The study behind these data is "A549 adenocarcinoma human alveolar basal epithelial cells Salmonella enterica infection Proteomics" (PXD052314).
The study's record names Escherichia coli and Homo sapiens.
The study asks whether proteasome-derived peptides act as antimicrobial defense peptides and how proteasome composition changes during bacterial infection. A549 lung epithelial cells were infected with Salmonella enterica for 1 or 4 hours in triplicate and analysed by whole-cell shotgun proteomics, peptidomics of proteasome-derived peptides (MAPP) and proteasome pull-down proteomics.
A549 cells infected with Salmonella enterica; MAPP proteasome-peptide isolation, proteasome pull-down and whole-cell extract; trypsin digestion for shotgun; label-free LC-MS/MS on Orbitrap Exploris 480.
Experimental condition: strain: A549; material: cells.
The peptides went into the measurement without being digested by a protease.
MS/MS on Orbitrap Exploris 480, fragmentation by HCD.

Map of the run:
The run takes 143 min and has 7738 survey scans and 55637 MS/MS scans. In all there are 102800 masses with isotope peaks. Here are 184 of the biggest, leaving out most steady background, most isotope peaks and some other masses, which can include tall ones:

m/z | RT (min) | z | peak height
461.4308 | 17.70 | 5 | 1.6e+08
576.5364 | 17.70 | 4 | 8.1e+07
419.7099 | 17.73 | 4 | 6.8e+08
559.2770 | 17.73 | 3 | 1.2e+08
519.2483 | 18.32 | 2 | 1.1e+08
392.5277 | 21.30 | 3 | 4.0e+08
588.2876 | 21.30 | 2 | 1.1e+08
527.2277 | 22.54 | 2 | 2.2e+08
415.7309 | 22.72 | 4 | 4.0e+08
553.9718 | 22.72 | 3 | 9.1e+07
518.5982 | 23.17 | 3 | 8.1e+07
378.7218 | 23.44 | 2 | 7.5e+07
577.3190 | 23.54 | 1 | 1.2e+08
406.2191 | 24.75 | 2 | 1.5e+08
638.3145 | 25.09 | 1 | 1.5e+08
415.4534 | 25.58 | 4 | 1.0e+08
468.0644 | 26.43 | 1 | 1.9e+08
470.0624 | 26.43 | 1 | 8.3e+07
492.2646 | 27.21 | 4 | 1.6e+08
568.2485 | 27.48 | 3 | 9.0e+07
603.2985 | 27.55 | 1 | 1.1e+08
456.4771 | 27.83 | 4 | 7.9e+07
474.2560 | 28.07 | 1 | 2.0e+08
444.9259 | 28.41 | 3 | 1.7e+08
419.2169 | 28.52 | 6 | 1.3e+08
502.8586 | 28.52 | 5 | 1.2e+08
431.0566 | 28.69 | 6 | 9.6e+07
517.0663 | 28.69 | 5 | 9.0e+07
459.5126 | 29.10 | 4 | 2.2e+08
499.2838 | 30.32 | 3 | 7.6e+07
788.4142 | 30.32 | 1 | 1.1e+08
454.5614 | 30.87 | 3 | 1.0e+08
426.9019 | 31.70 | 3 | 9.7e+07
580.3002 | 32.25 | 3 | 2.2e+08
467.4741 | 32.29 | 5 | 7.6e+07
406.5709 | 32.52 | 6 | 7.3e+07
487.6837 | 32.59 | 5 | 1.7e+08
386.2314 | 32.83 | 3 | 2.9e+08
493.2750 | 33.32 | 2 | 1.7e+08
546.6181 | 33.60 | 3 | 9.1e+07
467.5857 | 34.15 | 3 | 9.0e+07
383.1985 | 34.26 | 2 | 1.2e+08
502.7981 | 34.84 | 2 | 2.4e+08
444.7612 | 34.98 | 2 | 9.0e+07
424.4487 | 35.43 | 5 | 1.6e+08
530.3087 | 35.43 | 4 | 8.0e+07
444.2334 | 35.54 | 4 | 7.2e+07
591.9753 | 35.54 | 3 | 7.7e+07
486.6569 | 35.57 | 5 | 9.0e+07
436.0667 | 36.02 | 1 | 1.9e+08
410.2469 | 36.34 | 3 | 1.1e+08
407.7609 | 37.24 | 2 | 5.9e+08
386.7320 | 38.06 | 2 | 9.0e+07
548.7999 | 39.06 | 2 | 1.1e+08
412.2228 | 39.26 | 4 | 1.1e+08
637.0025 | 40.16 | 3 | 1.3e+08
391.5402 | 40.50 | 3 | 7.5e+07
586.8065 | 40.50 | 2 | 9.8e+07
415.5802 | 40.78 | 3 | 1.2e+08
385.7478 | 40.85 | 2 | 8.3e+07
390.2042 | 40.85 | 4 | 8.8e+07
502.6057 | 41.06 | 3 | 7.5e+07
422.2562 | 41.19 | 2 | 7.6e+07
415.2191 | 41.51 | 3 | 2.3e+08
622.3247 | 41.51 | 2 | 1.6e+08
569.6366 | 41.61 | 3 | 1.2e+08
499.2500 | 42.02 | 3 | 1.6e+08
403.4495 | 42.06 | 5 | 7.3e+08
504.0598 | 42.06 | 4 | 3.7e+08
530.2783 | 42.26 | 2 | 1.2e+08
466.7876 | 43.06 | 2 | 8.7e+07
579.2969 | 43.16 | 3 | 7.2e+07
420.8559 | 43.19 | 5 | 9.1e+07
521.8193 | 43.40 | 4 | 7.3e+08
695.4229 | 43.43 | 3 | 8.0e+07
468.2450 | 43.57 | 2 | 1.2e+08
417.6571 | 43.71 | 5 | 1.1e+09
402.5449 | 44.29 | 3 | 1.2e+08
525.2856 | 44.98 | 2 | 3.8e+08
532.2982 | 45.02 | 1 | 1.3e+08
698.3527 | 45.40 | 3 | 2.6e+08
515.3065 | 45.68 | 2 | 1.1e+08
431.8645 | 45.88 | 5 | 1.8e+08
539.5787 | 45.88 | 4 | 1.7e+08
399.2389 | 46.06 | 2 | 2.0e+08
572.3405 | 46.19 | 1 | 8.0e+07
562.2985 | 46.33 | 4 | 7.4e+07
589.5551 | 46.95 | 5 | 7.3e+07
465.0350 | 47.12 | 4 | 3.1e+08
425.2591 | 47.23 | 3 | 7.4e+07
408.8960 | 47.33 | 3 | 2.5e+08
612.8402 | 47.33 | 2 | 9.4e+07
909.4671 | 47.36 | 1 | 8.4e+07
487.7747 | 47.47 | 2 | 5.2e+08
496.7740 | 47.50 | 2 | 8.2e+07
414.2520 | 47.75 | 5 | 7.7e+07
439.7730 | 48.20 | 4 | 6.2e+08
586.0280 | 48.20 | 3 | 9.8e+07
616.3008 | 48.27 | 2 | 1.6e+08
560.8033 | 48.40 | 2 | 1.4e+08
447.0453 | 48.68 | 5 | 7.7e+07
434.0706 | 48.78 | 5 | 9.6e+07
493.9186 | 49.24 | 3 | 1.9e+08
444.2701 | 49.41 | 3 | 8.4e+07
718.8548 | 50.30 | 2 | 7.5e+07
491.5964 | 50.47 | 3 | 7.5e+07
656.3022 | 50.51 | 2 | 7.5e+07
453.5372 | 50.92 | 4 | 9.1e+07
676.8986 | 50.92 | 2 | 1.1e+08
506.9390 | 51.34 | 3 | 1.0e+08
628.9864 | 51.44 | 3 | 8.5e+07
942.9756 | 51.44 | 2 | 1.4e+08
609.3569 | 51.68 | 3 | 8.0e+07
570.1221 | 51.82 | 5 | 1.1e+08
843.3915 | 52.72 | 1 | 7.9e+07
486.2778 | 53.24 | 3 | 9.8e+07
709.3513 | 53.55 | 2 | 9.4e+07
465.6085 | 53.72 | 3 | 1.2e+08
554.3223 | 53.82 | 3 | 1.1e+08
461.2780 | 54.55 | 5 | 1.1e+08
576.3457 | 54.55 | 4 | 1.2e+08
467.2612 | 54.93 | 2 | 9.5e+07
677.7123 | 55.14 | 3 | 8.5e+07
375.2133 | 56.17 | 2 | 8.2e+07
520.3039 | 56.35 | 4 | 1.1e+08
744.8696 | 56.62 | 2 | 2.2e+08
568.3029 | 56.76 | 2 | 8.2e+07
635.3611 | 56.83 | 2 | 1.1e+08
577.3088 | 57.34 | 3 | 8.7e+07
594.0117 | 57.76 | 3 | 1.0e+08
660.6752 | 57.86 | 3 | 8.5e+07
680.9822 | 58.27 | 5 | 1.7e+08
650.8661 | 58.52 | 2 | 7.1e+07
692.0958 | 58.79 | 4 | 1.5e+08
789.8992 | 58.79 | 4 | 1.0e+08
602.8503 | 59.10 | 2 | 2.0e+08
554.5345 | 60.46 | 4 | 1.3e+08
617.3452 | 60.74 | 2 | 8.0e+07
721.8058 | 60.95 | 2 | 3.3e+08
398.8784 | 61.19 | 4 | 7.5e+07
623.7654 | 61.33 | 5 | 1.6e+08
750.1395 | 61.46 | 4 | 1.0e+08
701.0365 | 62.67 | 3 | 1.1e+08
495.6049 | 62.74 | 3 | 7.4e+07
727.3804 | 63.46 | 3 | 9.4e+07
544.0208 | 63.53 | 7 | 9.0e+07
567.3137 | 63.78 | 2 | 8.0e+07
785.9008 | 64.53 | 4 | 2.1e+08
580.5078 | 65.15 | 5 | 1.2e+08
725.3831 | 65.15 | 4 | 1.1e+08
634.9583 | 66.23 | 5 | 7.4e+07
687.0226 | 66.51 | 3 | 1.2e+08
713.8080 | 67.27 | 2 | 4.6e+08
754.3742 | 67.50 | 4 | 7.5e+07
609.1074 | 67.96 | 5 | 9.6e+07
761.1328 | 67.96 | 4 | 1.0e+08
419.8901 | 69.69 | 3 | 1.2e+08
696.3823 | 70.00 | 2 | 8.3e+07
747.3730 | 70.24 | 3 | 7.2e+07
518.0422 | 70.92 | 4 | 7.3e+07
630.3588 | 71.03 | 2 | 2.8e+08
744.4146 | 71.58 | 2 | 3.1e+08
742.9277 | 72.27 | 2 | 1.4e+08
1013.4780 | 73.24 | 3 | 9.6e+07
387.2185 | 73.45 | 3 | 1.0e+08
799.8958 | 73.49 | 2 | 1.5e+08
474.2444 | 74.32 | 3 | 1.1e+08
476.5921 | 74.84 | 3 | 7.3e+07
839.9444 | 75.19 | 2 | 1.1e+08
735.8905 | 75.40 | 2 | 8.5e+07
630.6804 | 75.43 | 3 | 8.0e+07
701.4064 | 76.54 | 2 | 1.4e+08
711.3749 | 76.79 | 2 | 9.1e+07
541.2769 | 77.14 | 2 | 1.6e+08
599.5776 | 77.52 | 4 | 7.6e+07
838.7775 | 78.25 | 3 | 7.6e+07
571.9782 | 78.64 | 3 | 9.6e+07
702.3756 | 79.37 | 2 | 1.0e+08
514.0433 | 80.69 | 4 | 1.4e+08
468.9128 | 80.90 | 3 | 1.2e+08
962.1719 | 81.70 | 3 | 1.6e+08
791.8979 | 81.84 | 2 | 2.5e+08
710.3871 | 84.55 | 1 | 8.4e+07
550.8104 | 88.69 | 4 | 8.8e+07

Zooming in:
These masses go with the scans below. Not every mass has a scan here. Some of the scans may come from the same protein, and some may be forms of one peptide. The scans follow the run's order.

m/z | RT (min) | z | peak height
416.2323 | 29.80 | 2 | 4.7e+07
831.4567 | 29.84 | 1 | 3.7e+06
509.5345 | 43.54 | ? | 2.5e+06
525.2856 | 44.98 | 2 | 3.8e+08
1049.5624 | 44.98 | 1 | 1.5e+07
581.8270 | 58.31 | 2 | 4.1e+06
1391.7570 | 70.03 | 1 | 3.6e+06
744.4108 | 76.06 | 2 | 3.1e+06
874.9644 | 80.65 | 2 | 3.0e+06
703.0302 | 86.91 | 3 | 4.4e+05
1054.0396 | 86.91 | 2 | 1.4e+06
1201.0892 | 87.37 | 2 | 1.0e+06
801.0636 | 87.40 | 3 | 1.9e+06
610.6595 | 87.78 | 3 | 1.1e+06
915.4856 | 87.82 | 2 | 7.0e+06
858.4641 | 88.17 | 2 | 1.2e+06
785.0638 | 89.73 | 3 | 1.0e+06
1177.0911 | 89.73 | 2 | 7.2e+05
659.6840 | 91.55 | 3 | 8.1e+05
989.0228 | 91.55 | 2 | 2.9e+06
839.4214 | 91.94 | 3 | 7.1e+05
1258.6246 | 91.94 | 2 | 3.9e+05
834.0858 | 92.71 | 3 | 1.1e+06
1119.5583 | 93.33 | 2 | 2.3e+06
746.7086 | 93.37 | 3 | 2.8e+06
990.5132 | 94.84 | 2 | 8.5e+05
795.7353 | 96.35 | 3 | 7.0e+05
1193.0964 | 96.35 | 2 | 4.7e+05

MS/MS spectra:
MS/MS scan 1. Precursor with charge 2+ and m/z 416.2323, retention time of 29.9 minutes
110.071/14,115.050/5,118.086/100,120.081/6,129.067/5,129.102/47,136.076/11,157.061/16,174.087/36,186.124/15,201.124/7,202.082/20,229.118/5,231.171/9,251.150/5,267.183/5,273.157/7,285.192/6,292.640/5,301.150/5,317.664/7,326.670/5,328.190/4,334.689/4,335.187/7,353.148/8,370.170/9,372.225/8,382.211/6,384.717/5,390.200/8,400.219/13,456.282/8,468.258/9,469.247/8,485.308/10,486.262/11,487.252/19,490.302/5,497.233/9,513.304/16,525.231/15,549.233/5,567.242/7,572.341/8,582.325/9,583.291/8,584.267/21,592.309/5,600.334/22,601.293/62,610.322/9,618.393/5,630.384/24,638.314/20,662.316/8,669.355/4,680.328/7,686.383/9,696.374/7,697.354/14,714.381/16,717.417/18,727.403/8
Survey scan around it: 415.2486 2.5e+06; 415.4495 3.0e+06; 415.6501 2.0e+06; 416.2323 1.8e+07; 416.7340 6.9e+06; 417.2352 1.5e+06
Peak labels:
118.086,y1 +V
231.171,y2 +I
630.384,y6
717.417,y7 +S
202.082,b2 +NS
486.262,b5 +GKV
601.293,b6 +D
301.150,b6++
714.381,b7 +I
328.190,y3-H2O
370.170,b4-NH3
468.258,b5-H2O
469.247,b5-NH3
583.291,b6-H2O
584.267,b6-NH3
292.640,b6-NH3++
696.374,b7-H2O
697.354,b7-NH3
174.087,a2
686.383,a7
186.124,int GK
201.124,int DI-CO
229.118,int DI
273.157,int SGK
285.192,int GKV
372.225,int SGKV
400.219,int GKVD
456.282,int KVDI
Candidates:
- NSGKVDIV [confident, 99%]

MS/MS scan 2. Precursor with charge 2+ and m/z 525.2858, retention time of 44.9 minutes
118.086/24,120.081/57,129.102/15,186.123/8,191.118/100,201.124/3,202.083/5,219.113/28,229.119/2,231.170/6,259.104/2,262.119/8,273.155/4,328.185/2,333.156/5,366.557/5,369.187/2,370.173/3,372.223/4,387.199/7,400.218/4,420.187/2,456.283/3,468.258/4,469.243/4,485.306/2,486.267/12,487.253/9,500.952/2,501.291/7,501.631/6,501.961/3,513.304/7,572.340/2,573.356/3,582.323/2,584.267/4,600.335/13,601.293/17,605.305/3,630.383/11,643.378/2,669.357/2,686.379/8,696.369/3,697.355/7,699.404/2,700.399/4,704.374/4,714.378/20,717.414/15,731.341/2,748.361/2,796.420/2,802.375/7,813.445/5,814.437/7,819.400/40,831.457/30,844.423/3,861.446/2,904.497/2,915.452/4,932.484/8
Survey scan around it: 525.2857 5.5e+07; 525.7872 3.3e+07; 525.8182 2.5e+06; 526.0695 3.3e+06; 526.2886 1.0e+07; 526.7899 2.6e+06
Compared with scan 1, the neutral mass is about 218.11 Da heavier. Recurring here: scan 1's y1, y2, y6 and y7. Moved by the same mass: that scan's b2 to 420.187 (b4 here), b5 to 704.374 (b7 here), b6 to 819.400 (b8 here), b7 to 932.484 (b9 here).
Peak labels:
118.086,y1 +V
231.170,y2 +I
573.356,y5 +KVD
630.383,y6 +G
717.414,y7 +S
831.457,y8 +N
219.113,b2 +AF
333.156,b3 +N
420.187,b4 +S
605.305,b6 +GK
704.374,b7 +V
819.400,b8 +D
932.484,b9 +I
328.185,y3-H2O
699.404,y7-H2O
813.445,y8-H2O
814.437,y8-NH3
802.375,b8-NH3
915.452,b9-NH3
191.118,a2
186.123,int GK
201.124,int DI-CO
202.083,int NS
229.119,int DI
259.104,int NSG
262.119,int FN
273.155,int SGK
372.223,int SGKV
387.199,int NSGK
400.218,int GKVD
456.283,int KVDI
120.081,Imm-F
Candidates:
- AFNSGKVDIV [confident, 99%]

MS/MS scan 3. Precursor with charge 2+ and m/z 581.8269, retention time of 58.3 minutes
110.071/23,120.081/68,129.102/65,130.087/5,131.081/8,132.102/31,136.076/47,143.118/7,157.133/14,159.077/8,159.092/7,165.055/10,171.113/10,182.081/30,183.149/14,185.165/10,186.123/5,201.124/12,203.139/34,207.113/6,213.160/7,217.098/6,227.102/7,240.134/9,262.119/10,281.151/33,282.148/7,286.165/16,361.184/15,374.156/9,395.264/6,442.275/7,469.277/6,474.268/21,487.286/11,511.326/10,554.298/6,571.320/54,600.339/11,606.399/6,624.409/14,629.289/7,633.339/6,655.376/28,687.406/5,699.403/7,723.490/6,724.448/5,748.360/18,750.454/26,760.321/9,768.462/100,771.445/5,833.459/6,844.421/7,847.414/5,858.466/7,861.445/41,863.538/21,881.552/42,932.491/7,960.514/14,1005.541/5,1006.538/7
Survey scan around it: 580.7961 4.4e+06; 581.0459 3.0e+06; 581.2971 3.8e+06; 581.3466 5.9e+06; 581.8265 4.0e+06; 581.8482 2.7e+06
Peak labels:
132.102,y1 +I
203.139,y2 +A
262.119,b2 +FN
633.339,b6
748.360,b7 +D
861.445,b8 +I
960.514,b9 +V
844.421,b8-NH3
120.081,Imm-F
Candidates:
- FNSGKVDIVAI [confident, 99%]
Apparently also in the isolation window: KSSYYMIGEQKFSSLPLGRE, charge 4, m/z 580.80; its peaks: y3 361.184, y4 474.268, y5 571.320, b5 629.289, y8 858.466, y9 1005.541

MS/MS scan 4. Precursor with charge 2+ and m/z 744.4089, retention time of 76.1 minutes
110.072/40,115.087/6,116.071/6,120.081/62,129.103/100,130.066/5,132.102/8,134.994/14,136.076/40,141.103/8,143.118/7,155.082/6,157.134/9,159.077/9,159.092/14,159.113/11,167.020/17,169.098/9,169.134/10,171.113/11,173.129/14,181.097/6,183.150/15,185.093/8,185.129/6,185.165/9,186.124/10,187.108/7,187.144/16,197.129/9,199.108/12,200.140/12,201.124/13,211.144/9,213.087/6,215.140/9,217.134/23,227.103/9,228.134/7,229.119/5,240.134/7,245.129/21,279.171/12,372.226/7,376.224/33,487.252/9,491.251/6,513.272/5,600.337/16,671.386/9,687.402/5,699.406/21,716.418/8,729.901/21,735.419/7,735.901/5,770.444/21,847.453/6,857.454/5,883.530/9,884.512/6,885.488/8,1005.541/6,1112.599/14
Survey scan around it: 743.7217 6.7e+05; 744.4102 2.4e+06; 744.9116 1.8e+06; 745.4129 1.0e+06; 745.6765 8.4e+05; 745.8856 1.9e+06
Peak labels:
132.102,y1 +I
279.171,y2 +F
376.224,y3 +P
491.251,y4 +D
372.226,b4
487.252,b5 +D
600.337,b6 +I
699.406,b7 +V
770.444,b8 +A
883.530,b9 +I
1112.599,b11 +ND
735.901,precursor-NH3++
120.081,Imm-F
Candidates:
- SGKVDIVAINDPFI [confident, 99%]

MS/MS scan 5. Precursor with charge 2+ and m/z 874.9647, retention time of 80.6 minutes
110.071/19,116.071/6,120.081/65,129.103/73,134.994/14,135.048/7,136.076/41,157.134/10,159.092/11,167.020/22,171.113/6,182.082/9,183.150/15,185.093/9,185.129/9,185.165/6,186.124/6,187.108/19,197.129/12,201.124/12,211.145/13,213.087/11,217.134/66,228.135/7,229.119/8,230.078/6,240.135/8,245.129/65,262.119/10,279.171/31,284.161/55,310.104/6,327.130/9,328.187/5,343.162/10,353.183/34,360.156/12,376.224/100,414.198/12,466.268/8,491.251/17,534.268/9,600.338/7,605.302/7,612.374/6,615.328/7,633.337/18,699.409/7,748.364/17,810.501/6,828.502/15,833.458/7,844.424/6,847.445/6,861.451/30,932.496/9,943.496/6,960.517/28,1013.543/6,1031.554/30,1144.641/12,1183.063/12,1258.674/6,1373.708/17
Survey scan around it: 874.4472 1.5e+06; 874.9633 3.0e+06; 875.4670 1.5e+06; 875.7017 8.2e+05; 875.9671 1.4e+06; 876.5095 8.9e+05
Compared with scan 4, this peptide measures about 261.11 Da heavier. Shared peaks include that scan's y2, y3 and y4. Moved by the same mass: that scan's b4 to 633.337 (b6 here), b5 to 748.364 (b7 here), b6 to 861.451 (b8 here), b7 to 960.517 (b9 here), b8 to 1031.554 (b10 here).
Peak labels:
279.171,y2 +FI
376.224,y3 +P
491.251,y4 +D
262.119,b2 +FN
534.268,b5 +SGK
633.337,b6 +V
748.364,b7 +D
861.451,b8 +I
960.517,b9 +V
1031.554,b10 +A
1144.641,b11 +I
1258.674,b12 +N
1373.708,b13 +D
615.328,b6-H2O
844.424,b8-NH3
943.496,b9-NH3
1013.543,b10-H2O
833.458,a8
327.130,int NDP
328.187,int VDI
343.162,int IND
360.156,int DPF
414.198,int AIND
120.081,Imm-F
Candidates:
- FNSGKVDIVAINDPFI [confident, 99%]

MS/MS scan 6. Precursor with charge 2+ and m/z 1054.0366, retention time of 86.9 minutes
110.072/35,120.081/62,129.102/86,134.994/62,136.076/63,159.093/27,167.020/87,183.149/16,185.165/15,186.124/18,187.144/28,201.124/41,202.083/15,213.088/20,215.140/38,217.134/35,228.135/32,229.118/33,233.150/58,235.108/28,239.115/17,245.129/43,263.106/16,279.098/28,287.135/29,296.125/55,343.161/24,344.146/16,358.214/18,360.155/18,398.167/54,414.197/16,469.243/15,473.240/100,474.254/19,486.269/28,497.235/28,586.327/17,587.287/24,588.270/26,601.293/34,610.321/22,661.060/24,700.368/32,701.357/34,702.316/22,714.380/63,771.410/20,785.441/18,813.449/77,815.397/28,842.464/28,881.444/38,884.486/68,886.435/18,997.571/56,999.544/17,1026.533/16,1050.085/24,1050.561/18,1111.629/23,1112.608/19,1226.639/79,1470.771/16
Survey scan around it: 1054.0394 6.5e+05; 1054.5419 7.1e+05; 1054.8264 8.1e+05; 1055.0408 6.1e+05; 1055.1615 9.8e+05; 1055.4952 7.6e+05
Relative to scan 1, the neutral mass is about 1275.61 Da heavier. Recurring here: scan 1's b2, b5, b6 and b7.
Peak labels:
296.125,y2 +NY
881.444,y7
202.083,b2 +NS
486.269,b5 +GKV
601.293,b6 +D
714.380,b7 +I
813.449,b8 +V
884.486,b9 +A
997.571,b10 +I
1226.639,b12 +ND
1470.771,b14 +PF
279.098,y2-NH3
469.243,b5-NH3
343.161,int IND
358.214,int PFI
360.155,int DPF
414.197,int AIND
473.240,int DPFI
586.327,int PFIDL
700.368,int PFIDLN
120.081,Imm-F
136.076,Imm-Y
Candidates:
- NSGKVDIVAINDPFIDLNY [confident, 99%]

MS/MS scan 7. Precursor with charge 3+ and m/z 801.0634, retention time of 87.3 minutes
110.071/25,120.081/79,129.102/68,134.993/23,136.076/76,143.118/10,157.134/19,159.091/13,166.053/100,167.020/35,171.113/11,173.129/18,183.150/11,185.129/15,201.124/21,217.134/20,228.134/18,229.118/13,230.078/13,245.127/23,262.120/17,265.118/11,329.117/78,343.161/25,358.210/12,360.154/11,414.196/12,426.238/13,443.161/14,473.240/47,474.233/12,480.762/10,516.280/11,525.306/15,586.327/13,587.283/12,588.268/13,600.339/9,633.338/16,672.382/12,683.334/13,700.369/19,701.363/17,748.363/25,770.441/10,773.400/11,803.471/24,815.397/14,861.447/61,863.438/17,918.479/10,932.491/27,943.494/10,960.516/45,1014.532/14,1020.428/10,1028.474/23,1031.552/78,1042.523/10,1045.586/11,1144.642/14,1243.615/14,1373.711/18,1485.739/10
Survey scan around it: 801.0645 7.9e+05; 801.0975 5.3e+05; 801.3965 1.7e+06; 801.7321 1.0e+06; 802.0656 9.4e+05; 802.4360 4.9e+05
Compared with scan 5, this peptide measures about 652.25 Da heavier. Recurring here: that scan's b2, b6, b7, b8, b9, b10, b11 and b13. Moved by the same mass: that scan's y3 to 1028.474 (y8 here).
Peak labels:
166.053,y1 +M[Oxidation]
329.117,y2 +Y
443.161,y3 +N
1028.474,y8
262.120,b2 +FN
633.338,b6
748.363,b7 +D
861.447,b8 +I
960.516,b9 +V
480.762,b9++
1031.552,b10 +A
516.280,b10++
1144.642,b11 +I
1373.711,b13 +ND
265.118,y2-CH4SO
943.494,b9-NH3
1014.532,b10-NH3
143.118,int VA-CO
157.134,int AI-CO
171.113,int VA
185.129,int AI
201.124,int DI-CO
217.134,int PF-CO
228.134,int IN
229.118,int DI
230.078,int ND
245.127,int PF
343.161,int IND
360.154,int DPF
414.196,int AIND
473.240,int DPFI
586.327,int PFIDL
700.369,int PFIDLN
120.081,Imm-F
136.076,Imm-Y
Candidates:
- FNSGKVDIVAINDPFIDLNYM[Oxidation] [confident, 99%]

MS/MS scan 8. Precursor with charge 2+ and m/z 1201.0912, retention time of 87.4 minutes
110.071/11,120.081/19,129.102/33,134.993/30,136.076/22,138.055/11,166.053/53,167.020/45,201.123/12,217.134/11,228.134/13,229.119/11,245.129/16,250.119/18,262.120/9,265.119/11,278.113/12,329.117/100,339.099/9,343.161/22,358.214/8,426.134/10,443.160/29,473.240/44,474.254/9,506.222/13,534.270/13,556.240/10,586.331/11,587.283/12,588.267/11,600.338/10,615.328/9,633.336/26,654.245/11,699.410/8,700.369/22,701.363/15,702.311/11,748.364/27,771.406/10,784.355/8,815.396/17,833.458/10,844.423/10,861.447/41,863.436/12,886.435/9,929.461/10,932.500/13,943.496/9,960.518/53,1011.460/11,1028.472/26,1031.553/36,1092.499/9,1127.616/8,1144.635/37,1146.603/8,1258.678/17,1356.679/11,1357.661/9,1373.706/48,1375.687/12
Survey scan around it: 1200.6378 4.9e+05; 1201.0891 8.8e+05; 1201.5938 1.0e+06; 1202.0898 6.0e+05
Same neutral mass as scan 7, in a different charge state and at about the same time. The peaks in common include that scan's b9, b10, b11, b13, y1, y2, y3 and y8.
Peak labels:
166.053,y1 +M[Oxidation]
329.117,y2 +Y
443.160,y3 +N
556.240,y4 +L
784.355,y6 +ID
1028.472,y8 +PF
262.120,b2 +FN
534.270,b5 +SGK
633.336,b6 +V
748.364,b7 +D
861.447,b8 +I
960.518,b9 +V
1031.553,b10 +A
1144.635,b11 +I
1258.678,b12 +N
1373.706,b13 +D
265.119,y2-CH4SO
426.134,y3-NH3
654.245,y5-NH3
615.328,b6-H2O
844.423,b8-NH3
943.496,b9-NH3
1127.616,b11-NH3
1356.679,b13-NH3
201.123,int DI-CO
217.134,int PF-CO
228.134,int IN
229.119,int DI
245.129,int PF
250.119,int NY-CO
278.113,int NY
343.161,int IND
358.214,int PFI
473.240,int DPFI
506.222,int DLNY
700.369,int PFIDLN
120.081,Imm-F
136.076,Imm-Y
Candidates:
- FNSGKVDIVAINDPFIDLNYM[Oxidation] [confident, 99%]

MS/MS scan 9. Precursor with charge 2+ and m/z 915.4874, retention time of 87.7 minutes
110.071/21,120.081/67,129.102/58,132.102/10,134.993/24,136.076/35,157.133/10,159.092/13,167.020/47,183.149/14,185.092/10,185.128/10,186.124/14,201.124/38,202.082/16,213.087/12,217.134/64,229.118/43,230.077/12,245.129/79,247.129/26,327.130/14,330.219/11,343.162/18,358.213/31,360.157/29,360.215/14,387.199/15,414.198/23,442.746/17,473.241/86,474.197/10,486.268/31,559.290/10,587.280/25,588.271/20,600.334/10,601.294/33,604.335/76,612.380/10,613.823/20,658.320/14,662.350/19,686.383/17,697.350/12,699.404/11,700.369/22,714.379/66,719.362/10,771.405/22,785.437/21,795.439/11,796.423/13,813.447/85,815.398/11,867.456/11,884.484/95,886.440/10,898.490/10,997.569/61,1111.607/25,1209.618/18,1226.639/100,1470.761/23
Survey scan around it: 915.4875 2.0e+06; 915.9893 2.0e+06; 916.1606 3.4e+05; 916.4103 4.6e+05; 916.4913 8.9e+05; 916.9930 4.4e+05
Relative to scan 6, this peptide measures about 277.10 Da lighter. The peaks in common include scan 6's b5, b6, b7, b8, b9, b10, b12 and b14. Shifted by that mass: scan 6's y7 to 604.335 (y5 here).
Peak labels:
132.102,y1 +L
247.129,y2 +D
360.215,y3 +I
604.335,y5 +PF
719.362,y6 +D
202.082,b2 +NS
387.199,b4 +GK
486.268,b5 +V
601.294,b6 +D
714.379,b7 +I
813.447,b8 +V
884.484,b9 +A
442.746,b9++
997.569,b10 +I
1111.607,b11 +N
1226.639,b12 +D
613.823,b12++
662.350,b13++ +P
1470.761,b14 +F
229.118,y2-H2O
815.398,y7-H2O
697.350,b7-NH3
795.439,b8-H2O
796.423,b8-NH3
867.456,b9-NH3
1209.618,b12-NH3
686.383,a7
157.133,int AI-CO
185.092,int DP-CO
185.128,int AI
186.124,int GK
213.087,int DP
217.134,int PF-CO
230.077,int ND
245.129,int PF
327.130,int NDP
343.162,int IND
358.213,int PFI
360.157,int DPF
414.198,int AIND
473.241,int DPFI
474.197,int NDPF
120.081,Imm-F
Candidates:
- NSGKVDIVAINDPFIDL [confident, 99%]

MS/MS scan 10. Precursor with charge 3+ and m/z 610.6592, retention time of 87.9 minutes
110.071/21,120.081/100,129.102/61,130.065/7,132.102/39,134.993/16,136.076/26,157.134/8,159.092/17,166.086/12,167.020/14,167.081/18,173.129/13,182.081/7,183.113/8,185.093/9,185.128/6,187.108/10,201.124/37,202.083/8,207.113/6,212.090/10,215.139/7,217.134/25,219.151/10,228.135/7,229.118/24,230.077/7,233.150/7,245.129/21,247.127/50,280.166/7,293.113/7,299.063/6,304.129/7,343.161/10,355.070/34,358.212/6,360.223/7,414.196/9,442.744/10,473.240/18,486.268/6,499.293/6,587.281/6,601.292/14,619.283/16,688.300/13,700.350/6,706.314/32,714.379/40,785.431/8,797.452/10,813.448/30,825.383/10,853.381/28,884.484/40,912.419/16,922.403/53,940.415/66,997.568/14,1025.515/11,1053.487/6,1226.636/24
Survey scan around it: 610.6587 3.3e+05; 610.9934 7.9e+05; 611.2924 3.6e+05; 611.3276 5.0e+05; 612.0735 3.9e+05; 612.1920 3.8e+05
Same neutral mass as scan 9, at another charge and at about the same time. Shared peaks include scan 9's b7, b8, b9, b9++, b10, b12, y1 and y2.
Peak labels:
132.102,y1 +L
247.127,y2 +D
202.083,b2 +NS
486.268,b5 +GKV
601.292,b6 +D
714.379,b7 +I
813.448,b8 +V
884.484,b9 +A
442.744,b9++
997.568,b10 +I
499.293,b10++
1226.636,b12 +ND
229.118,y2-H2O
343.161,int IND
358.212,int PFI
414.196,int AIND
473.240,int DPFI
120.081,Imm-F
Candidates:
- NSGKVDIVAINDPFIDL [confident, 99%]

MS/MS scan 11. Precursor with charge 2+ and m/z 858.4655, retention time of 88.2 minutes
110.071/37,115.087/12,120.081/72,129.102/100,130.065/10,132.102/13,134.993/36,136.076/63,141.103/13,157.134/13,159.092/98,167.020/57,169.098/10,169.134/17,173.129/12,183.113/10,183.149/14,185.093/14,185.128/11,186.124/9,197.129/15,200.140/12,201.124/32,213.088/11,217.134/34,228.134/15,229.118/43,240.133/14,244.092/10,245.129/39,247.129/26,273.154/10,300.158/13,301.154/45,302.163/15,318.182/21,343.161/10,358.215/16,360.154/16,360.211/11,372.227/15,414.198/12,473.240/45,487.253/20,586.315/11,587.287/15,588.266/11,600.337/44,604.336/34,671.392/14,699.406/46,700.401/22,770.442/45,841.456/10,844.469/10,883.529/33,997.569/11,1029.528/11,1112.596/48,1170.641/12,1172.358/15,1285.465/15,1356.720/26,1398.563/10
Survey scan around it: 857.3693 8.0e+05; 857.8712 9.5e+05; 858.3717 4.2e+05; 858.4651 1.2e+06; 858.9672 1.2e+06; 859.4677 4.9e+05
Against scan 10, this peptide measures about 114.04 Da lighter. Shared peaks include that scan's y1 and y2. Moved by the same mass: that scan's b5 to 372.227 (b4 here), b6 to 487.253 (b5 here), b7 to 600.337 (b6 here), b8 to 699.406 (b7 here), b9 to 770.442 (b8 here).
Peak labels:
132.102,y1 +L
247.129,y2 +D
360.211,y3 +I
604.336,y5 +PF
273.154,b3 +SGK
372.227,b4 +V
487.253,b5 +D
600.337,b6 +I
699.406,b7 +V
770.442,b8 +A
883.529,b9 +I
997.569,b10 +N
1112.596,b11 +D
1356.720,b13 +PF
229.118,y2-H2O
343.161,int IND
358.215,int PFI
360.154,int DPF
414.198,int AIND
473.240,int DPFI
120.081,Imm-F
Candidates:
- SGKVDIVAINDPFIDL [confident, 99%]

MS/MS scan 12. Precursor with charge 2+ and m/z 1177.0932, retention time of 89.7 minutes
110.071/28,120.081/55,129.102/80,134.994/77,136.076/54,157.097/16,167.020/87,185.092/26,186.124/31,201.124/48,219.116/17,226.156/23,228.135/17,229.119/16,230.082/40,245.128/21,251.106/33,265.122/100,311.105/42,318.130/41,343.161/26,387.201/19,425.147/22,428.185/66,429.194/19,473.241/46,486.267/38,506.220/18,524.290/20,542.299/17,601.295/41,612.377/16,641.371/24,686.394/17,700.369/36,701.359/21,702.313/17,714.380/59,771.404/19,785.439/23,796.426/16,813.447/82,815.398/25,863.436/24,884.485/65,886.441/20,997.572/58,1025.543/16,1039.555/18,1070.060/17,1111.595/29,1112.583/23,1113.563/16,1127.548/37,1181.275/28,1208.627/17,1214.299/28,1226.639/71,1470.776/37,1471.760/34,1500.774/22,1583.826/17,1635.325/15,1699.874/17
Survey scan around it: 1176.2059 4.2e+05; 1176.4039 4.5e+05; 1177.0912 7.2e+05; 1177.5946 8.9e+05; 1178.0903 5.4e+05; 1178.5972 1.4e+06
Against scan 6, the neutral mass is about 246.11 Da heavier. Shared peaks include scan 6's b5, b6, b7, b8, b9, b10 and b12. Shifted by that mass: scan 6's y7 to 1127.548 (y9 here).
Peak labels:
265.122,y2 +M[Oxidation]V
428.185,y3 +Y
1127.548,y9
387.201,b4
486.267,b5 +V
601.295,b6 +D
714.380,b7 +I
813.447,b8 +V
884.485,b9 +A
997.572,b10 +I
1226.639,b12 +ND
201.124,y2-CH4SO
796.426,b8-NH3
1208.627,b12-H2O
186.124,int GK
228.135,int IN
229.119,int DI
245.128,int PF
311.105,int YM[Oxidation]
343.161,int IND
425.147,int NYM[Oxidation]
473.241,int DPFI
700.369,int PFIDLN
120.081,Imm-F
136.076,Imm-Y
Candidates:
- NSGKVDIVAINDPFIDLNYM[Oxidation]V [confident, 99%]

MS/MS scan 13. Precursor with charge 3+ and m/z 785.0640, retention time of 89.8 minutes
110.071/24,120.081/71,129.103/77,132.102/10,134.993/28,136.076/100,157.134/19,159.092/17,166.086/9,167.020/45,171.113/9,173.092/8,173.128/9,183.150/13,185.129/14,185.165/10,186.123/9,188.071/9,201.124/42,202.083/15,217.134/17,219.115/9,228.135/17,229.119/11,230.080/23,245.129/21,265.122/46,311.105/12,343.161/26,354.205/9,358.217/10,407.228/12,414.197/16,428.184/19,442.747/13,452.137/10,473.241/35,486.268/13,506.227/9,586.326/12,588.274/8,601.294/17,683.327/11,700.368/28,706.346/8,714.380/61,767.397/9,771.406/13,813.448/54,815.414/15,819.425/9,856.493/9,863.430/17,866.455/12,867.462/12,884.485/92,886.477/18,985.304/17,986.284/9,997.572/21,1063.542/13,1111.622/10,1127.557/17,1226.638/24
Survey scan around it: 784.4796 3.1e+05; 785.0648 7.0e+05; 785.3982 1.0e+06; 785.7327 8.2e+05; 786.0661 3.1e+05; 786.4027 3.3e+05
Same neutral mass as scan 12, in a different charge state and at about the same time. The peaks in common include scan 12's b6, b7, b8, b9, b10, b12, y2 and y3.
Peak labels:
265.122,y2 +M[Oxidation]V
428.184,y3 +Y
202.083,b2 +NS
486.268,b5 +GKV
601.294,b6 +D
714.380,b7 +I
813.448,b8 +V
407.228,b8++
884.485,b9 +A
442.747,b9++
997.572,b10 +I
1111.622,b11 +N
1226.638,b12 +D
201.124,y2-CH4SO
706.346,y6-CH4SO
819.425,y7-CH4SO
1063.542,y9-CH4SO
867.462,b9-NH3
856.493,a9
157.134,int AI-CO
171.113,int VA
185.129,int AI
186.123,int GK
217.134,int PF-CO
228.135,int IN
229.119,int DI
230.080,int ND
245.129,int PF
311.105,int YM[Oxidation]
343.161,int IND
414.197,int AIND
473.241,int DPFI
506.227,int DLNY
586.326,int PFIDL
700.368,int PFIDLN
120.081,Imm-F
136.076,Imm-Y
Candidates:
- NSGKVDIVAINDPFIDLNYM[Oxidation]V [confident, 99%]

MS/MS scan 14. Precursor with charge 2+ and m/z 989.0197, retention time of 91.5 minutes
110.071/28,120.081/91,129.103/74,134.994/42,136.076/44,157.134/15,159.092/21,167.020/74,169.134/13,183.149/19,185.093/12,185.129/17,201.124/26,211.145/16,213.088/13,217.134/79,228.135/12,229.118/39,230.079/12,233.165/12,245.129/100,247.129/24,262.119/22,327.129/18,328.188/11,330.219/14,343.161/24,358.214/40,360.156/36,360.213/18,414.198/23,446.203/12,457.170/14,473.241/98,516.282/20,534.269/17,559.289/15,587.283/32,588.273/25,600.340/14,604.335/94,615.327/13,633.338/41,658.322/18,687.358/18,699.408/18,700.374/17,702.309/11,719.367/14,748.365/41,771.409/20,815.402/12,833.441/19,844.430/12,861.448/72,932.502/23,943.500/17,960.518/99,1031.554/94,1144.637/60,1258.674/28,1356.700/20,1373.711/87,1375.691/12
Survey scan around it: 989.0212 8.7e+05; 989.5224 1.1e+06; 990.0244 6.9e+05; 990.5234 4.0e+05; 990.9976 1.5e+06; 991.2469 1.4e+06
Against scan 9, the neutral mass is about 147.06 Da heavier. Recurring here: scan 9's y2, y3, y5 and y6. Shifted by that mass: scan 9's b4 to 534.269 (b5 here), b5 to 633.338 (b6 here), b6 to 748.365 (b7 here), b7 to 861.448 (b8 here), b8 to 960.518 (b9 here).
Peak labels:
247.129,y2 +DL
360.213,y3 +I
604.335,y5 +PF
719.367,y6 +D
262.119,b2 +FN
534.269,b5 +SGK
633.338,b6 +V
748.365,b7 +D
861.448,b8 +I
960.518,b9 +V
1031.554,b10 +A
516.282,b10++
1144.637,b11 +I
1258.674,b12 +N
1373.711,b13 +D
687.358,b13++
229.118,y2-H2O
815.402,y7-H2O
615.327,b6-H2O
844.430,b8-NH3
157.134,int AI-CO
185.093,int DP-CO
185.129,int AI
213.088,int DP
217.134,int PF-CO
228.135,int IN
230.079,int ND
245.129,int PF
327.129,int NDP
328.188,int VDI
343.161,int IND
358.214,int PFI
360.156,int DPF
414.198,int AIND
473.241,int DPFI
120.081,Imm-F
Candidates:
- FNSGKVDIVAINDPFIDL [confident, 99%]

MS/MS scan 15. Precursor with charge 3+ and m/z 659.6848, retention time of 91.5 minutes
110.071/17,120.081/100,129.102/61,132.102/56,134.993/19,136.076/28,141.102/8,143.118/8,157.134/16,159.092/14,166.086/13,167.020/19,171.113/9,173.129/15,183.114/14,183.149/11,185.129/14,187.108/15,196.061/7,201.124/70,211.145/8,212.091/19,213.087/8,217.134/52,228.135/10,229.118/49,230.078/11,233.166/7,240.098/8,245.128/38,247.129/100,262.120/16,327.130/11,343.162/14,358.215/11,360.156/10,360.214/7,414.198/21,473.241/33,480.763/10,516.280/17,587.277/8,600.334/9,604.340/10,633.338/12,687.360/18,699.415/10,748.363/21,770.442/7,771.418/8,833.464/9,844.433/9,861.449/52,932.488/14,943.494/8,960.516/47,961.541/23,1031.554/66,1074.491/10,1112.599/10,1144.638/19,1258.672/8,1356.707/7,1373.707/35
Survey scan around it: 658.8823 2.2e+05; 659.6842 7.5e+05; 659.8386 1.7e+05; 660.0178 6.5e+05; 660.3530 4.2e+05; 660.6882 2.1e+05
The same neutral mass as scan 14, at another charge and at about the same time. Shared peaks include scan 14's b10++, b11, b12, b13, b13++, y2, y3 and y5.
Peak labels:
132.102,y1 +L
247.129,y2 +D
360.214,y3 +I
604.340,y5 +PF
262.120,b2 +FN
633.338,b6
748.363,b7 +D
861.449,b8 +I
960.516,b9 +V
480.763,b9++
1031.554,b10 +A
516.280,b10++
1144.638,b11 +I
1258.672,b12 +N
1373.707,b13 +D
687.360,b13++
229.118,y2-H2O
943.494,b9-NH3
143.118,int VA-CO
157.134,int AI-CO
171.113,int VA
185.129,int AI
213.087,int DP
217.134,int PF-CO
228.135,int IN
230.078,int ND
245.128,int PF
327.130,int NDP
343.162,int IND
358.215,int PFI
360.156,int DPF
414.198,int AIND
473.241,int DPFI
120.081,Imm-F
Candidates:
- FNSGKVDIVAINDPFIDL [confident, 99%]

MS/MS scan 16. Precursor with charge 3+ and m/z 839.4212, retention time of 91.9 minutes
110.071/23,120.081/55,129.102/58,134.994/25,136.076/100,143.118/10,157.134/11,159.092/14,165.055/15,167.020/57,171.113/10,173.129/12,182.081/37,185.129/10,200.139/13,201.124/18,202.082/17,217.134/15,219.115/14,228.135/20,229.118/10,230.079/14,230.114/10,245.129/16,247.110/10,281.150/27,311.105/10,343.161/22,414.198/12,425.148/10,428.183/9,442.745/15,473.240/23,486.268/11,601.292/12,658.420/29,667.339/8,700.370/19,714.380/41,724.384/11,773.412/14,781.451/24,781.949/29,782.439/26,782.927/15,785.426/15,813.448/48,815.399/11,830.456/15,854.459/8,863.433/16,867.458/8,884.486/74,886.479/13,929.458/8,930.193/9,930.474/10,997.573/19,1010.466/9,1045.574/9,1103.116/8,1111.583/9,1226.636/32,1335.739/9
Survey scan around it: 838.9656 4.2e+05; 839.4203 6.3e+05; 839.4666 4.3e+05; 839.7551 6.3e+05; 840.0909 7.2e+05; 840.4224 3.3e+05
Relative to scan 12, this peptide measures about 163.07 Da heavier. Recurring here: that scan's b5, b6, b7, b8, b9, b10 and b12. Shifted by that mass: that scan's y2 to 428.183 (y3 here).
Peak labels:
182.081,y1 +Y
281.150,y2 +V
428.183,y3 +M[Oxidation]
202.082,b2 +NS
486.268,b5 +GKV
601.292,b6 +D
714.380,b7 +I
813.448,b8 +V
884.486,b9 +A
442.745,b9++
997.573,b10 +I
1226.636,b12 +ND
867.458,b9-NH3
343.161,int IND
414.198,int AIND
425.148,int NYM[Oxidation]
473.240,int DPFI
700.370,int PFIDLN
120.081,Imm-F
136.076,Imm-Y
Candidates:
- NSGKVDIVAINDPFIDLNYM[Oxidation]VY [confident, 99%]

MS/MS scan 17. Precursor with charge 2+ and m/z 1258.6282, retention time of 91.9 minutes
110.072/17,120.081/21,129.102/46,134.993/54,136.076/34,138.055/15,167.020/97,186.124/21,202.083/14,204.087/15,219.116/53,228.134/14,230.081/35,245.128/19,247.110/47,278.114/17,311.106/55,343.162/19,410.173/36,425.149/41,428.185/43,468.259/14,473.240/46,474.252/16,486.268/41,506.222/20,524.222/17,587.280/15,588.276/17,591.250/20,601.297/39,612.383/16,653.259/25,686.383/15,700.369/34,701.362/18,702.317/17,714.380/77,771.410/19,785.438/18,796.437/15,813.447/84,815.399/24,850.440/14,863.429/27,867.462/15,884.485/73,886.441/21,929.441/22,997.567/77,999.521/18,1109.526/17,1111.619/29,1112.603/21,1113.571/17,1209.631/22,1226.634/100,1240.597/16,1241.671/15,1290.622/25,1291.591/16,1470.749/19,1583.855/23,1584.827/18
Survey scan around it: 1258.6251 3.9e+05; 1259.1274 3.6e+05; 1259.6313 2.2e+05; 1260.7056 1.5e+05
Same neutral mass as scan 16, at another charge and at about the same time. Recurring here: that scan's b5, b6, b7, b8, b9, b10, b12 and y3.
Peak labels:
428.185,y3 +M[Oxidation]VY
591.250,y4 +Y
1290.622,y10
202.083,b2 +NS
486.268,b5 +GKV
601.297,b6 +D
714.380,b7 +I
813.447,b8 +V
884.485,b9 +A
997.567,b10 +I
1111.619,b11 +N
1226.634,b12 +D
1470.749,b14 +PF
1583.855,b15 +I
410.173,y3-H2O
468.259,b5-H2O
867.462,b9-NH3
1209.631,b12-NH3
1109.526,b20-H2O++
686.383,a7
186.124,int GK
219.116,int M[Oxidation]V-CO
228.134,int IN
245.128,int PF
247.110,int M[Oxidation]V
278.114,int NY
311.106,int YM[Oxidation]
343.162,int IND
425.149,int NYM[Oxidation]
473.240,int DPFI
506.222,int DLNY
524.222,int NYM[Oxidation]V
700.369,int PFIDLN
120.081,Imm-F
136.076,Imm-Y
Candidates:
- NSGKVDIVAINDPFIDLNYM[Oxidation]VY [confident, 99%]

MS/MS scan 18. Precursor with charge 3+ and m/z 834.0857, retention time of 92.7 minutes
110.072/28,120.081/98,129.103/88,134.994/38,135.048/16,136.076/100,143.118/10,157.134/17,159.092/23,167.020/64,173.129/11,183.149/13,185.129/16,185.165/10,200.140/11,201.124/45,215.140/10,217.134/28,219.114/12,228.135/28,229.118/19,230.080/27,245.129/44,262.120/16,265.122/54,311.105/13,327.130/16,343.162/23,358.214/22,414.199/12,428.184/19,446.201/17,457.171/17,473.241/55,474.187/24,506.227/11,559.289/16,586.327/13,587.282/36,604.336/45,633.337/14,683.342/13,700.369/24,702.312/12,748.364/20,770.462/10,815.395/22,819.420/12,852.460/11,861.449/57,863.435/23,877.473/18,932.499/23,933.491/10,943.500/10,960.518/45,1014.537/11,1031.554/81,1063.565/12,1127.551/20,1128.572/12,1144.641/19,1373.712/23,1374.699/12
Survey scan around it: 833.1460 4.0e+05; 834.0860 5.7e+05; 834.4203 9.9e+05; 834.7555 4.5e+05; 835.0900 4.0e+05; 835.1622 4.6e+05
Relative to scan 7, the neutral mass is about 99.07 Da heavier. Recurring here: scan 7's b2, b6, b7, b8, b9, b10, b11 and b13. Moved by the same mass: scan 7's y1 to 265.122 (y2 here), y2 to 428.184 (y3 here), y8 to 1127.551 (y9 here).
Peak labels:
265.122,y2 +M[Oxidation]V
428.184,y3 +Y
1127.551,y9
262.120,b2 +FN
633.337,b6
748.364,b7 +D
861.449,b8 +I
960.518,b9 +V
1031.554,b10 +A
1144.641,b11 +I
1373.712,b13 +ND
201.124,y2-CH4SO
943.500,b9-NH3
1014.537,b10-NH3
327.130,int NDP
343.162,int IND
358.214,int PFI
414.199,int AIND
473.241,int DPFI
506.227,int DLNY
586.327,int PFIDL
700.369,int PFIDLN
120.081,Imm-F
136.076,Imm-Y
Candidates:
- FNSGKVDIVAINDPFIDLNYM[Oxidation]V [fairly confident, 90%]

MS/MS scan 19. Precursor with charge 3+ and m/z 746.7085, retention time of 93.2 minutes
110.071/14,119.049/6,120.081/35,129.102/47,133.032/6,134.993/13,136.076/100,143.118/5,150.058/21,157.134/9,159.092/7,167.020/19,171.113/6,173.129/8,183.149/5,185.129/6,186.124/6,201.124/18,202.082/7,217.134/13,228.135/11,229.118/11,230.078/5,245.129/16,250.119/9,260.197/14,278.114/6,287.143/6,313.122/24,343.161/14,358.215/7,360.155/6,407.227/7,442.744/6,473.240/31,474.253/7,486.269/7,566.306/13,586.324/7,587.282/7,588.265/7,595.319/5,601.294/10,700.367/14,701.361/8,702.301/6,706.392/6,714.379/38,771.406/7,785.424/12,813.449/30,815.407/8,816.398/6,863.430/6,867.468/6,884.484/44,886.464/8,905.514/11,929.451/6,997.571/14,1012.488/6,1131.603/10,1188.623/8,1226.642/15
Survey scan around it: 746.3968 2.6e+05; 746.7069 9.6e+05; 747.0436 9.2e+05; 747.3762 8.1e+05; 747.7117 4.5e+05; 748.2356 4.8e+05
Against scan 6, the neutral mass is about 131.05 Da heavier. The peaks in common include scan 6's b2, b5, b6, b7, b8, b9, b10 and b12. Moved by the same mass: scan 6's y7 to 1012.488 (y8 here).
Peak labels:
150.058,y1 +M
313.122,y2 +Y
1012.488,y8
202.082,b2 +NS
486.269,b5 +GKV
601.294,b6 +D
714.379,b7 +I
813.449,b8 +V
407.227,b8++
884.484,b9 +A
442.744,b9++
997.571,b10 +I
1226.642,b12 +ND
143.118,int VA-CO
157.134,int AI-CO
171.113,int VA
185.129,int AI
186.124,int GK
201.124,int DI-CO
217.134,int PF-CO
228.135,int IN
229.118,int DI
230.078,int ND
245.129,int PF
250.119,int NY-CO
278.114,int NY
343.161,int IND
358.215,int PFI
360.155,int DPF
473.240,int DPFI
586.324,int PFIDL
700.367,int PFIDLN
120.081,Imm-F
136.076,Imm-Y
Candidates:
- NSGKVDIVAINDPFIDLNYM [confident, 99%]

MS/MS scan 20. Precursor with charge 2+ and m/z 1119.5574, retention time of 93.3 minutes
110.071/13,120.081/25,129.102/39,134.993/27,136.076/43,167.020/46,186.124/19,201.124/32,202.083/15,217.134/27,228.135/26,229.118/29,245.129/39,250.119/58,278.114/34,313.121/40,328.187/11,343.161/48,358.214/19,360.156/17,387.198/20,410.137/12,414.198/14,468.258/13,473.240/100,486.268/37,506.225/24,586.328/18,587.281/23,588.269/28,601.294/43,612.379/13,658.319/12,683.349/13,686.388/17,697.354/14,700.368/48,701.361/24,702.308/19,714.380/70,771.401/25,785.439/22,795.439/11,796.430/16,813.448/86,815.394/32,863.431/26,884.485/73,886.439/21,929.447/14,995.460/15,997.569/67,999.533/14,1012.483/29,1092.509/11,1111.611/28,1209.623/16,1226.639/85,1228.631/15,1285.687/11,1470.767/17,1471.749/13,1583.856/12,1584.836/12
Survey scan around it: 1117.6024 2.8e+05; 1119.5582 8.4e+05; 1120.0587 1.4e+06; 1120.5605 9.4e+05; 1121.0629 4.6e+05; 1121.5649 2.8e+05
Same neutral mass as scan 19, at another charge and at about the same time. Recurring here: that scan's b6, b7, b8, b9, b10, b12, y2 and y8.
Peak labels:
313.121,y2 +YM
1012.483,y8
202.083,b2 +NS
387.198,b4 +GK
486.268,b5 +V
601.294,b6 +D
714.380,b7 +I
813.448,b8 +V
884.485,b9 +A
997.569,b10 +I
1111.611,b11 +N
1226.639,b12 +D
1470.767,b14 +PF
1583.856,b15 +I
410.137,y3-NH3
995.460,y8-NH3
468.258,b5-H2O
697.354,b7-NH3
795.439,b8-H2O
1209.623,b12-NH3
686.388,a7
186.124,int GK
201.124,int DI-CO
217.134,int PF-CO
228.135,int IN
229.118,int DI
245.129,int PF
250.119,int NY-CO
278.114,int NY
328.187,int VDI
343.161,int IND
358.214,int PFI
360.156,int DPF
414.198,int AIND
473.240,int DPFI
506.225,int DLNY
586.328,int PFIDL
700.368,int PFIDLN
120.081,Imm-F
136.076,Imm-Y
Candidates:
- NSGKVDIVAINDPFIDLNYM [confident, 99%]

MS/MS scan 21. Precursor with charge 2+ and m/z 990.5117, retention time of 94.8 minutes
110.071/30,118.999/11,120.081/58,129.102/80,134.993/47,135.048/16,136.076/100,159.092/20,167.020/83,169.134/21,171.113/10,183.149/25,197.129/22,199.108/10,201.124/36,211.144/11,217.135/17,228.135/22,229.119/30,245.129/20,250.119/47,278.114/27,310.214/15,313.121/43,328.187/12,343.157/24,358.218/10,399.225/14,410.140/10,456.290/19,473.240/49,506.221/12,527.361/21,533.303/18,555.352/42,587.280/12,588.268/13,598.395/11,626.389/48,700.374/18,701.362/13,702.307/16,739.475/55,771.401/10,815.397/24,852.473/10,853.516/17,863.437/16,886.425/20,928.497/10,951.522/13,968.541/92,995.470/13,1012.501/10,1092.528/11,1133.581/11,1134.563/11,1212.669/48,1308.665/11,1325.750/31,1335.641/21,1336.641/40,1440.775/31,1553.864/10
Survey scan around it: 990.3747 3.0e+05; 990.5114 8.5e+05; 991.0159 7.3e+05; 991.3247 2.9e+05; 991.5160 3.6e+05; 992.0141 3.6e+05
Compared with scan 20, the neutral mass is about 258.09 Da lighter. Recurring here: that scan's y2. Moved by the same mass: scan 20's b7 to 456.290 (b4 here), b8 to 555.352 (b5 here), b9 to 626.389 (b6 here), b10 to 739.475 (b7 here), b11 to 853.516 (b8 here).
Peak labels:
313.121,y2 +YM
456.290,b4
555.352,b5 +V
626.389,b6 +A
739.475,b7 +I
853.516,b8 +N
968.541,b9 +D
533.303,b10++ +P
1212.669,b11 +F
1325.750,b12 +I
1440.775,b13 +D
1553.864,b14 +L
410.140,y3-NH3
995.470,y8-NH3
1336.641,y11-H2O
211.144,b2-NH3
951.522,b9-NH3
527.361,a5
598.395,a6
171.113,int VA
201.124,int DI-CO
217.135,int PF-CO
228.135,int IN
229.119,int DI
245.129,int PF
250.119,int NY-CO
278.114,int NY
328.187,int VDI
399.225,int DIVA
473.240,int DPFI
120.081,Imm-F
136.076,Imm-Y
Candidates:
- KVDIVAINDPFIDLNYM [confident, 99%]

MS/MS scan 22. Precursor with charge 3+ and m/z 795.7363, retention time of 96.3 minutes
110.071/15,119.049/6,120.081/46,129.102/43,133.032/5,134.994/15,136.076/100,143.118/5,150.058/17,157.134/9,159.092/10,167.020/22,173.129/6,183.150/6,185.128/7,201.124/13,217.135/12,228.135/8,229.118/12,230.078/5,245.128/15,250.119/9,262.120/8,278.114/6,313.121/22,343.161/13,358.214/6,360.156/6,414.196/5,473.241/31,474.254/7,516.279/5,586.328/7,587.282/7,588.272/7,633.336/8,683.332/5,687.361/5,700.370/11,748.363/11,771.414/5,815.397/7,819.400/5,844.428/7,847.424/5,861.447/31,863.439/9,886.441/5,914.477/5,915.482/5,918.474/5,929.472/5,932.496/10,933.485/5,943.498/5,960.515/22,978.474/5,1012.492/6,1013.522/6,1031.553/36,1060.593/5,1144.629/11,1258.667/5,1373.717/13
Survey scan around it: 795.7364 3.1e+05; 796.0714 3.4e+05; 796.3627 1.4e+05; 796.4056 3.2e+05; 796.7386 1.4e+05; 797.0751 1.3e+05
Compared with scan 8, the neutral mass is about 15.98 Da lighter. The peaks in common include scan 8's b6, b7, b8, b9, b10, b11, b12 and b13. Shifted by that mass: scan 8's y8 to 1012.492.
Peak labels:
150.058,y1 +M
313.121,y2 +Y
1012.492,y8
262.120,b2 +FN
633.336,b6
748.363,b7 +D
861.447,b8 +I
960.515,b9 +V
1031.553,b10 +A
516.279,b10++
1144.629,b11 +I
1258.667,b12 +N
1373.717,b13 +D
687.361,b13++
844.428,b8-NH3
943.498,b9-NH3
914.477,b17-H2O++
157.134,int AI-CO
185.128,int AI
201.124,int DI-CO
217.135,int PF-CO
228.135,int IN
229.118,int DI
230.078,int ND
245.128,int PF
250.119,int NY-CO
278.114,int NY
343.161,int IND
358.214,int PFI
360.156,int DPF
414.196,int AIND
473.241,int DPFI
586.328,int PFIDL
700.370,int PFIDLN
120.081,Imm-F
136.076,Imm-Y
Candidates:
- FNSGKVDIVAINDPFIDLNYM [fairly confident, 90%]

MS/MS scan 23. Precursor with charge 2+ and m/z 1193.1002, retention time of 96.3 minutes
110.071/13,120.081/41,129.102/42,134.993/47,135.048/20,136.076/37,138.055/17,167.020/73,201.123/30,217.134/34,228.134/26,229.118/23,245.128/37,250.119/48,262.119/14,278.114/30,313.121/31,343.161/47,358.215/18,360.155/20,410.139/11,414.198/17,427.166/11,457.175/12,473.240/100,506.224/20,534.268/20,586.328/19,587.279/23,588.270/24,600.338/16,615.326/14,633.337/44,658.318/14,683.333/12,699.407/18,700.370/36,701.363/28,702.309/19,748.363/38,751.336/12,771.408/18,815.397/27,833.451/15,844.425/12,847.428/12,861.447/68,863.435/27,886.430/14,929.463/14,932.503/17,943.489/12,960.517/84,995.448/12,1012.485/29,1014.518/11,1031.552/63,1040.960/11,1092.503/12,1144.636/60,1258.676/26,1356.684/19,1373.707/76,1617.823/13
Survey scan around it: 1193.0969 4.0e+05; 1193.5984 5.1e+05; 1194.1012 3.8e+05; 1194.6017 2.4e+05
The same neutral mass as scan 22, in a different charge state and at about the same time. The peaks in common include that scan's b8, b9, b10, b11, b12, b13, y2 and y8.
Peak labels:
313.121,y2 +YM
427.166,y3 +N
1012.485,y8
262.119,b2 +FN
534.268,b5 +SGK
633.337,b6 +V
748.363,b7 +D
861.447,b8 +I
960.517,b9 +V
1031.552,b10 +A
1144.636,b11 +I
1258.676,b12 +N
1373.707,b13 +D
1617.823,b15 +PF
410.139,y3-NH3
751.336,y6-NH3
995.448,y8-NH3
615.326,b6-H2O
844.425,b8-NH3
943.489,b9-NH3
1014.518,b10-NH3
1356.684,b13-NH3
833.451,a8
201.123,int DI-CO
217.134,int PF-CO
228.134,int IN
229.118,int DI
245.128,int PF
250.119,int NY-CO
278.114,int NY
343.161,int IND
358.215,int PFI
360.155,int DPF
414.198,int AIND
473.240,int DPFI
506.224,int DLNY
586.328,int PFIDL
700.370,int PFIDLN
120.081,Imm-F
136.076,Imm-Y
Candidates:
- FNSGKVDIVAINDPFIDLNYM [fairly confident, 90%]

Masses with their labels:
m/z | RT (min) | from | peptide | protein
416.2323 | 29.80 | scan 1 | NSGKVDIV | GAPDH
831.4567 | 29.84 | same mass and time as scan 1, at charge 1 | NSGKVDIV | GAPDH
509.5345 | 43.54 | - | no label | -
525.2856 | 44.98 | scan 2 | AFNSGKVDIV | GAPDH
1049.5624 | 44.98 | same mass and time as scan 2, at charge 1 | AFNSGKVDIV | GAPDH
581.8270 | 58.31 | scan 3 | FNSGKVDIVAI | GAPDH
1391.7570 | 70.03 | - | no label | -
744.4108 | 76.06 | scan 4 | SGKVDIVAINDPFI | GAPDH
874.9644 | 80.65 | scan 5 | FNSGKVDIVAINDPFI | GAPDH
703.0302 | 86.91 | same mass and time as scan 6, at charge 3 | NSGKVDIVAINDPFIDLNY | GAPDH
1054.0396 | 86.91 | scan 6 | NSGKVDIVAINDPFIDLNY | GAPDH
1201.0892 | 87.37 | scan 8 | FNSGKVDIVAINDPFIDLNYM[Oxidation] | GAPDH
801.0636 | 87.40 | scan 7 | FNSGKVDIVAINDPFIDLNYM[Oxidation] | GAPDH
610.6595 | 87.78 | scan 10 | NSGKVDIVAINDPFIDL | GAPDH
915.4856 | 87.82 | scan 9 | NSGKVDIVAINDPFIDL | GAPDH
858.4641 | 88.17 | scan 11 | SGKVDIVAINDPFIDL | GAPDH
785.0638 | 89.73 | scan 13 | NSGKVDIVAINDPFIDLNYM[Oxidation]V | GAPDH
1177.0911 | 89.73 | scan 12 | NSGKVDIVAINDPFIDLNYM[Oxidation]V | GAPDH
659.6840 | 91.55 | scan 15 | FNSGKVDIVAINDPFIDL | GAPDH
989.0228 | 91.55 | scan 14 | FNSGKVDIVAINDPFIDL | GAPDH
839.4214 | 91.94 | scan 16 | NSGKVDIVAINDPFIDLNYM[Oxidation]VY | GAPDH
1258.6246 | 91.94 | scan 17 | NSGKVDIVAINDPFIDLNYM[Oxidation]VY | GAPDH
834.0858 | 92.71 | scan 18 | FNSGKVDIVAINDPFIDLNYM[Oxidation]V | GAPDH
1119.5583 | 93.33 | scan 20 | NSGKVDIVAINDPFIDLNYM | GAPDH
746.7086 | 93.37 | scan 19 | NSGKVDIVAINDPFIDLNYM | GAPDH
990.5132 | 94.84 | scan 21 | KVDIVAINDPFIDLNYM | GAPDH
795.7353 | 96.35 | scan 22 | FNSGKVDIVAINDPFIDLNYM | GAPDH
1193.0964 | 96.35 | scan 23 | FNSGKVDIVAINDPFIDLNYM | GAPDH

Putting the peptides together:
- Scans 1, 2, 3, 4, 5, 6, 7, 8, 9, 10, 11, 12, 13, 14, 15, 16, 17, 18, 19, 20, 21, 22 and 23: 15 peptides of Glyceraldehyde-3-phosphate dehydrogenase (GAPDH, P04406). These scans cover residues 22-45 of its 335 residues.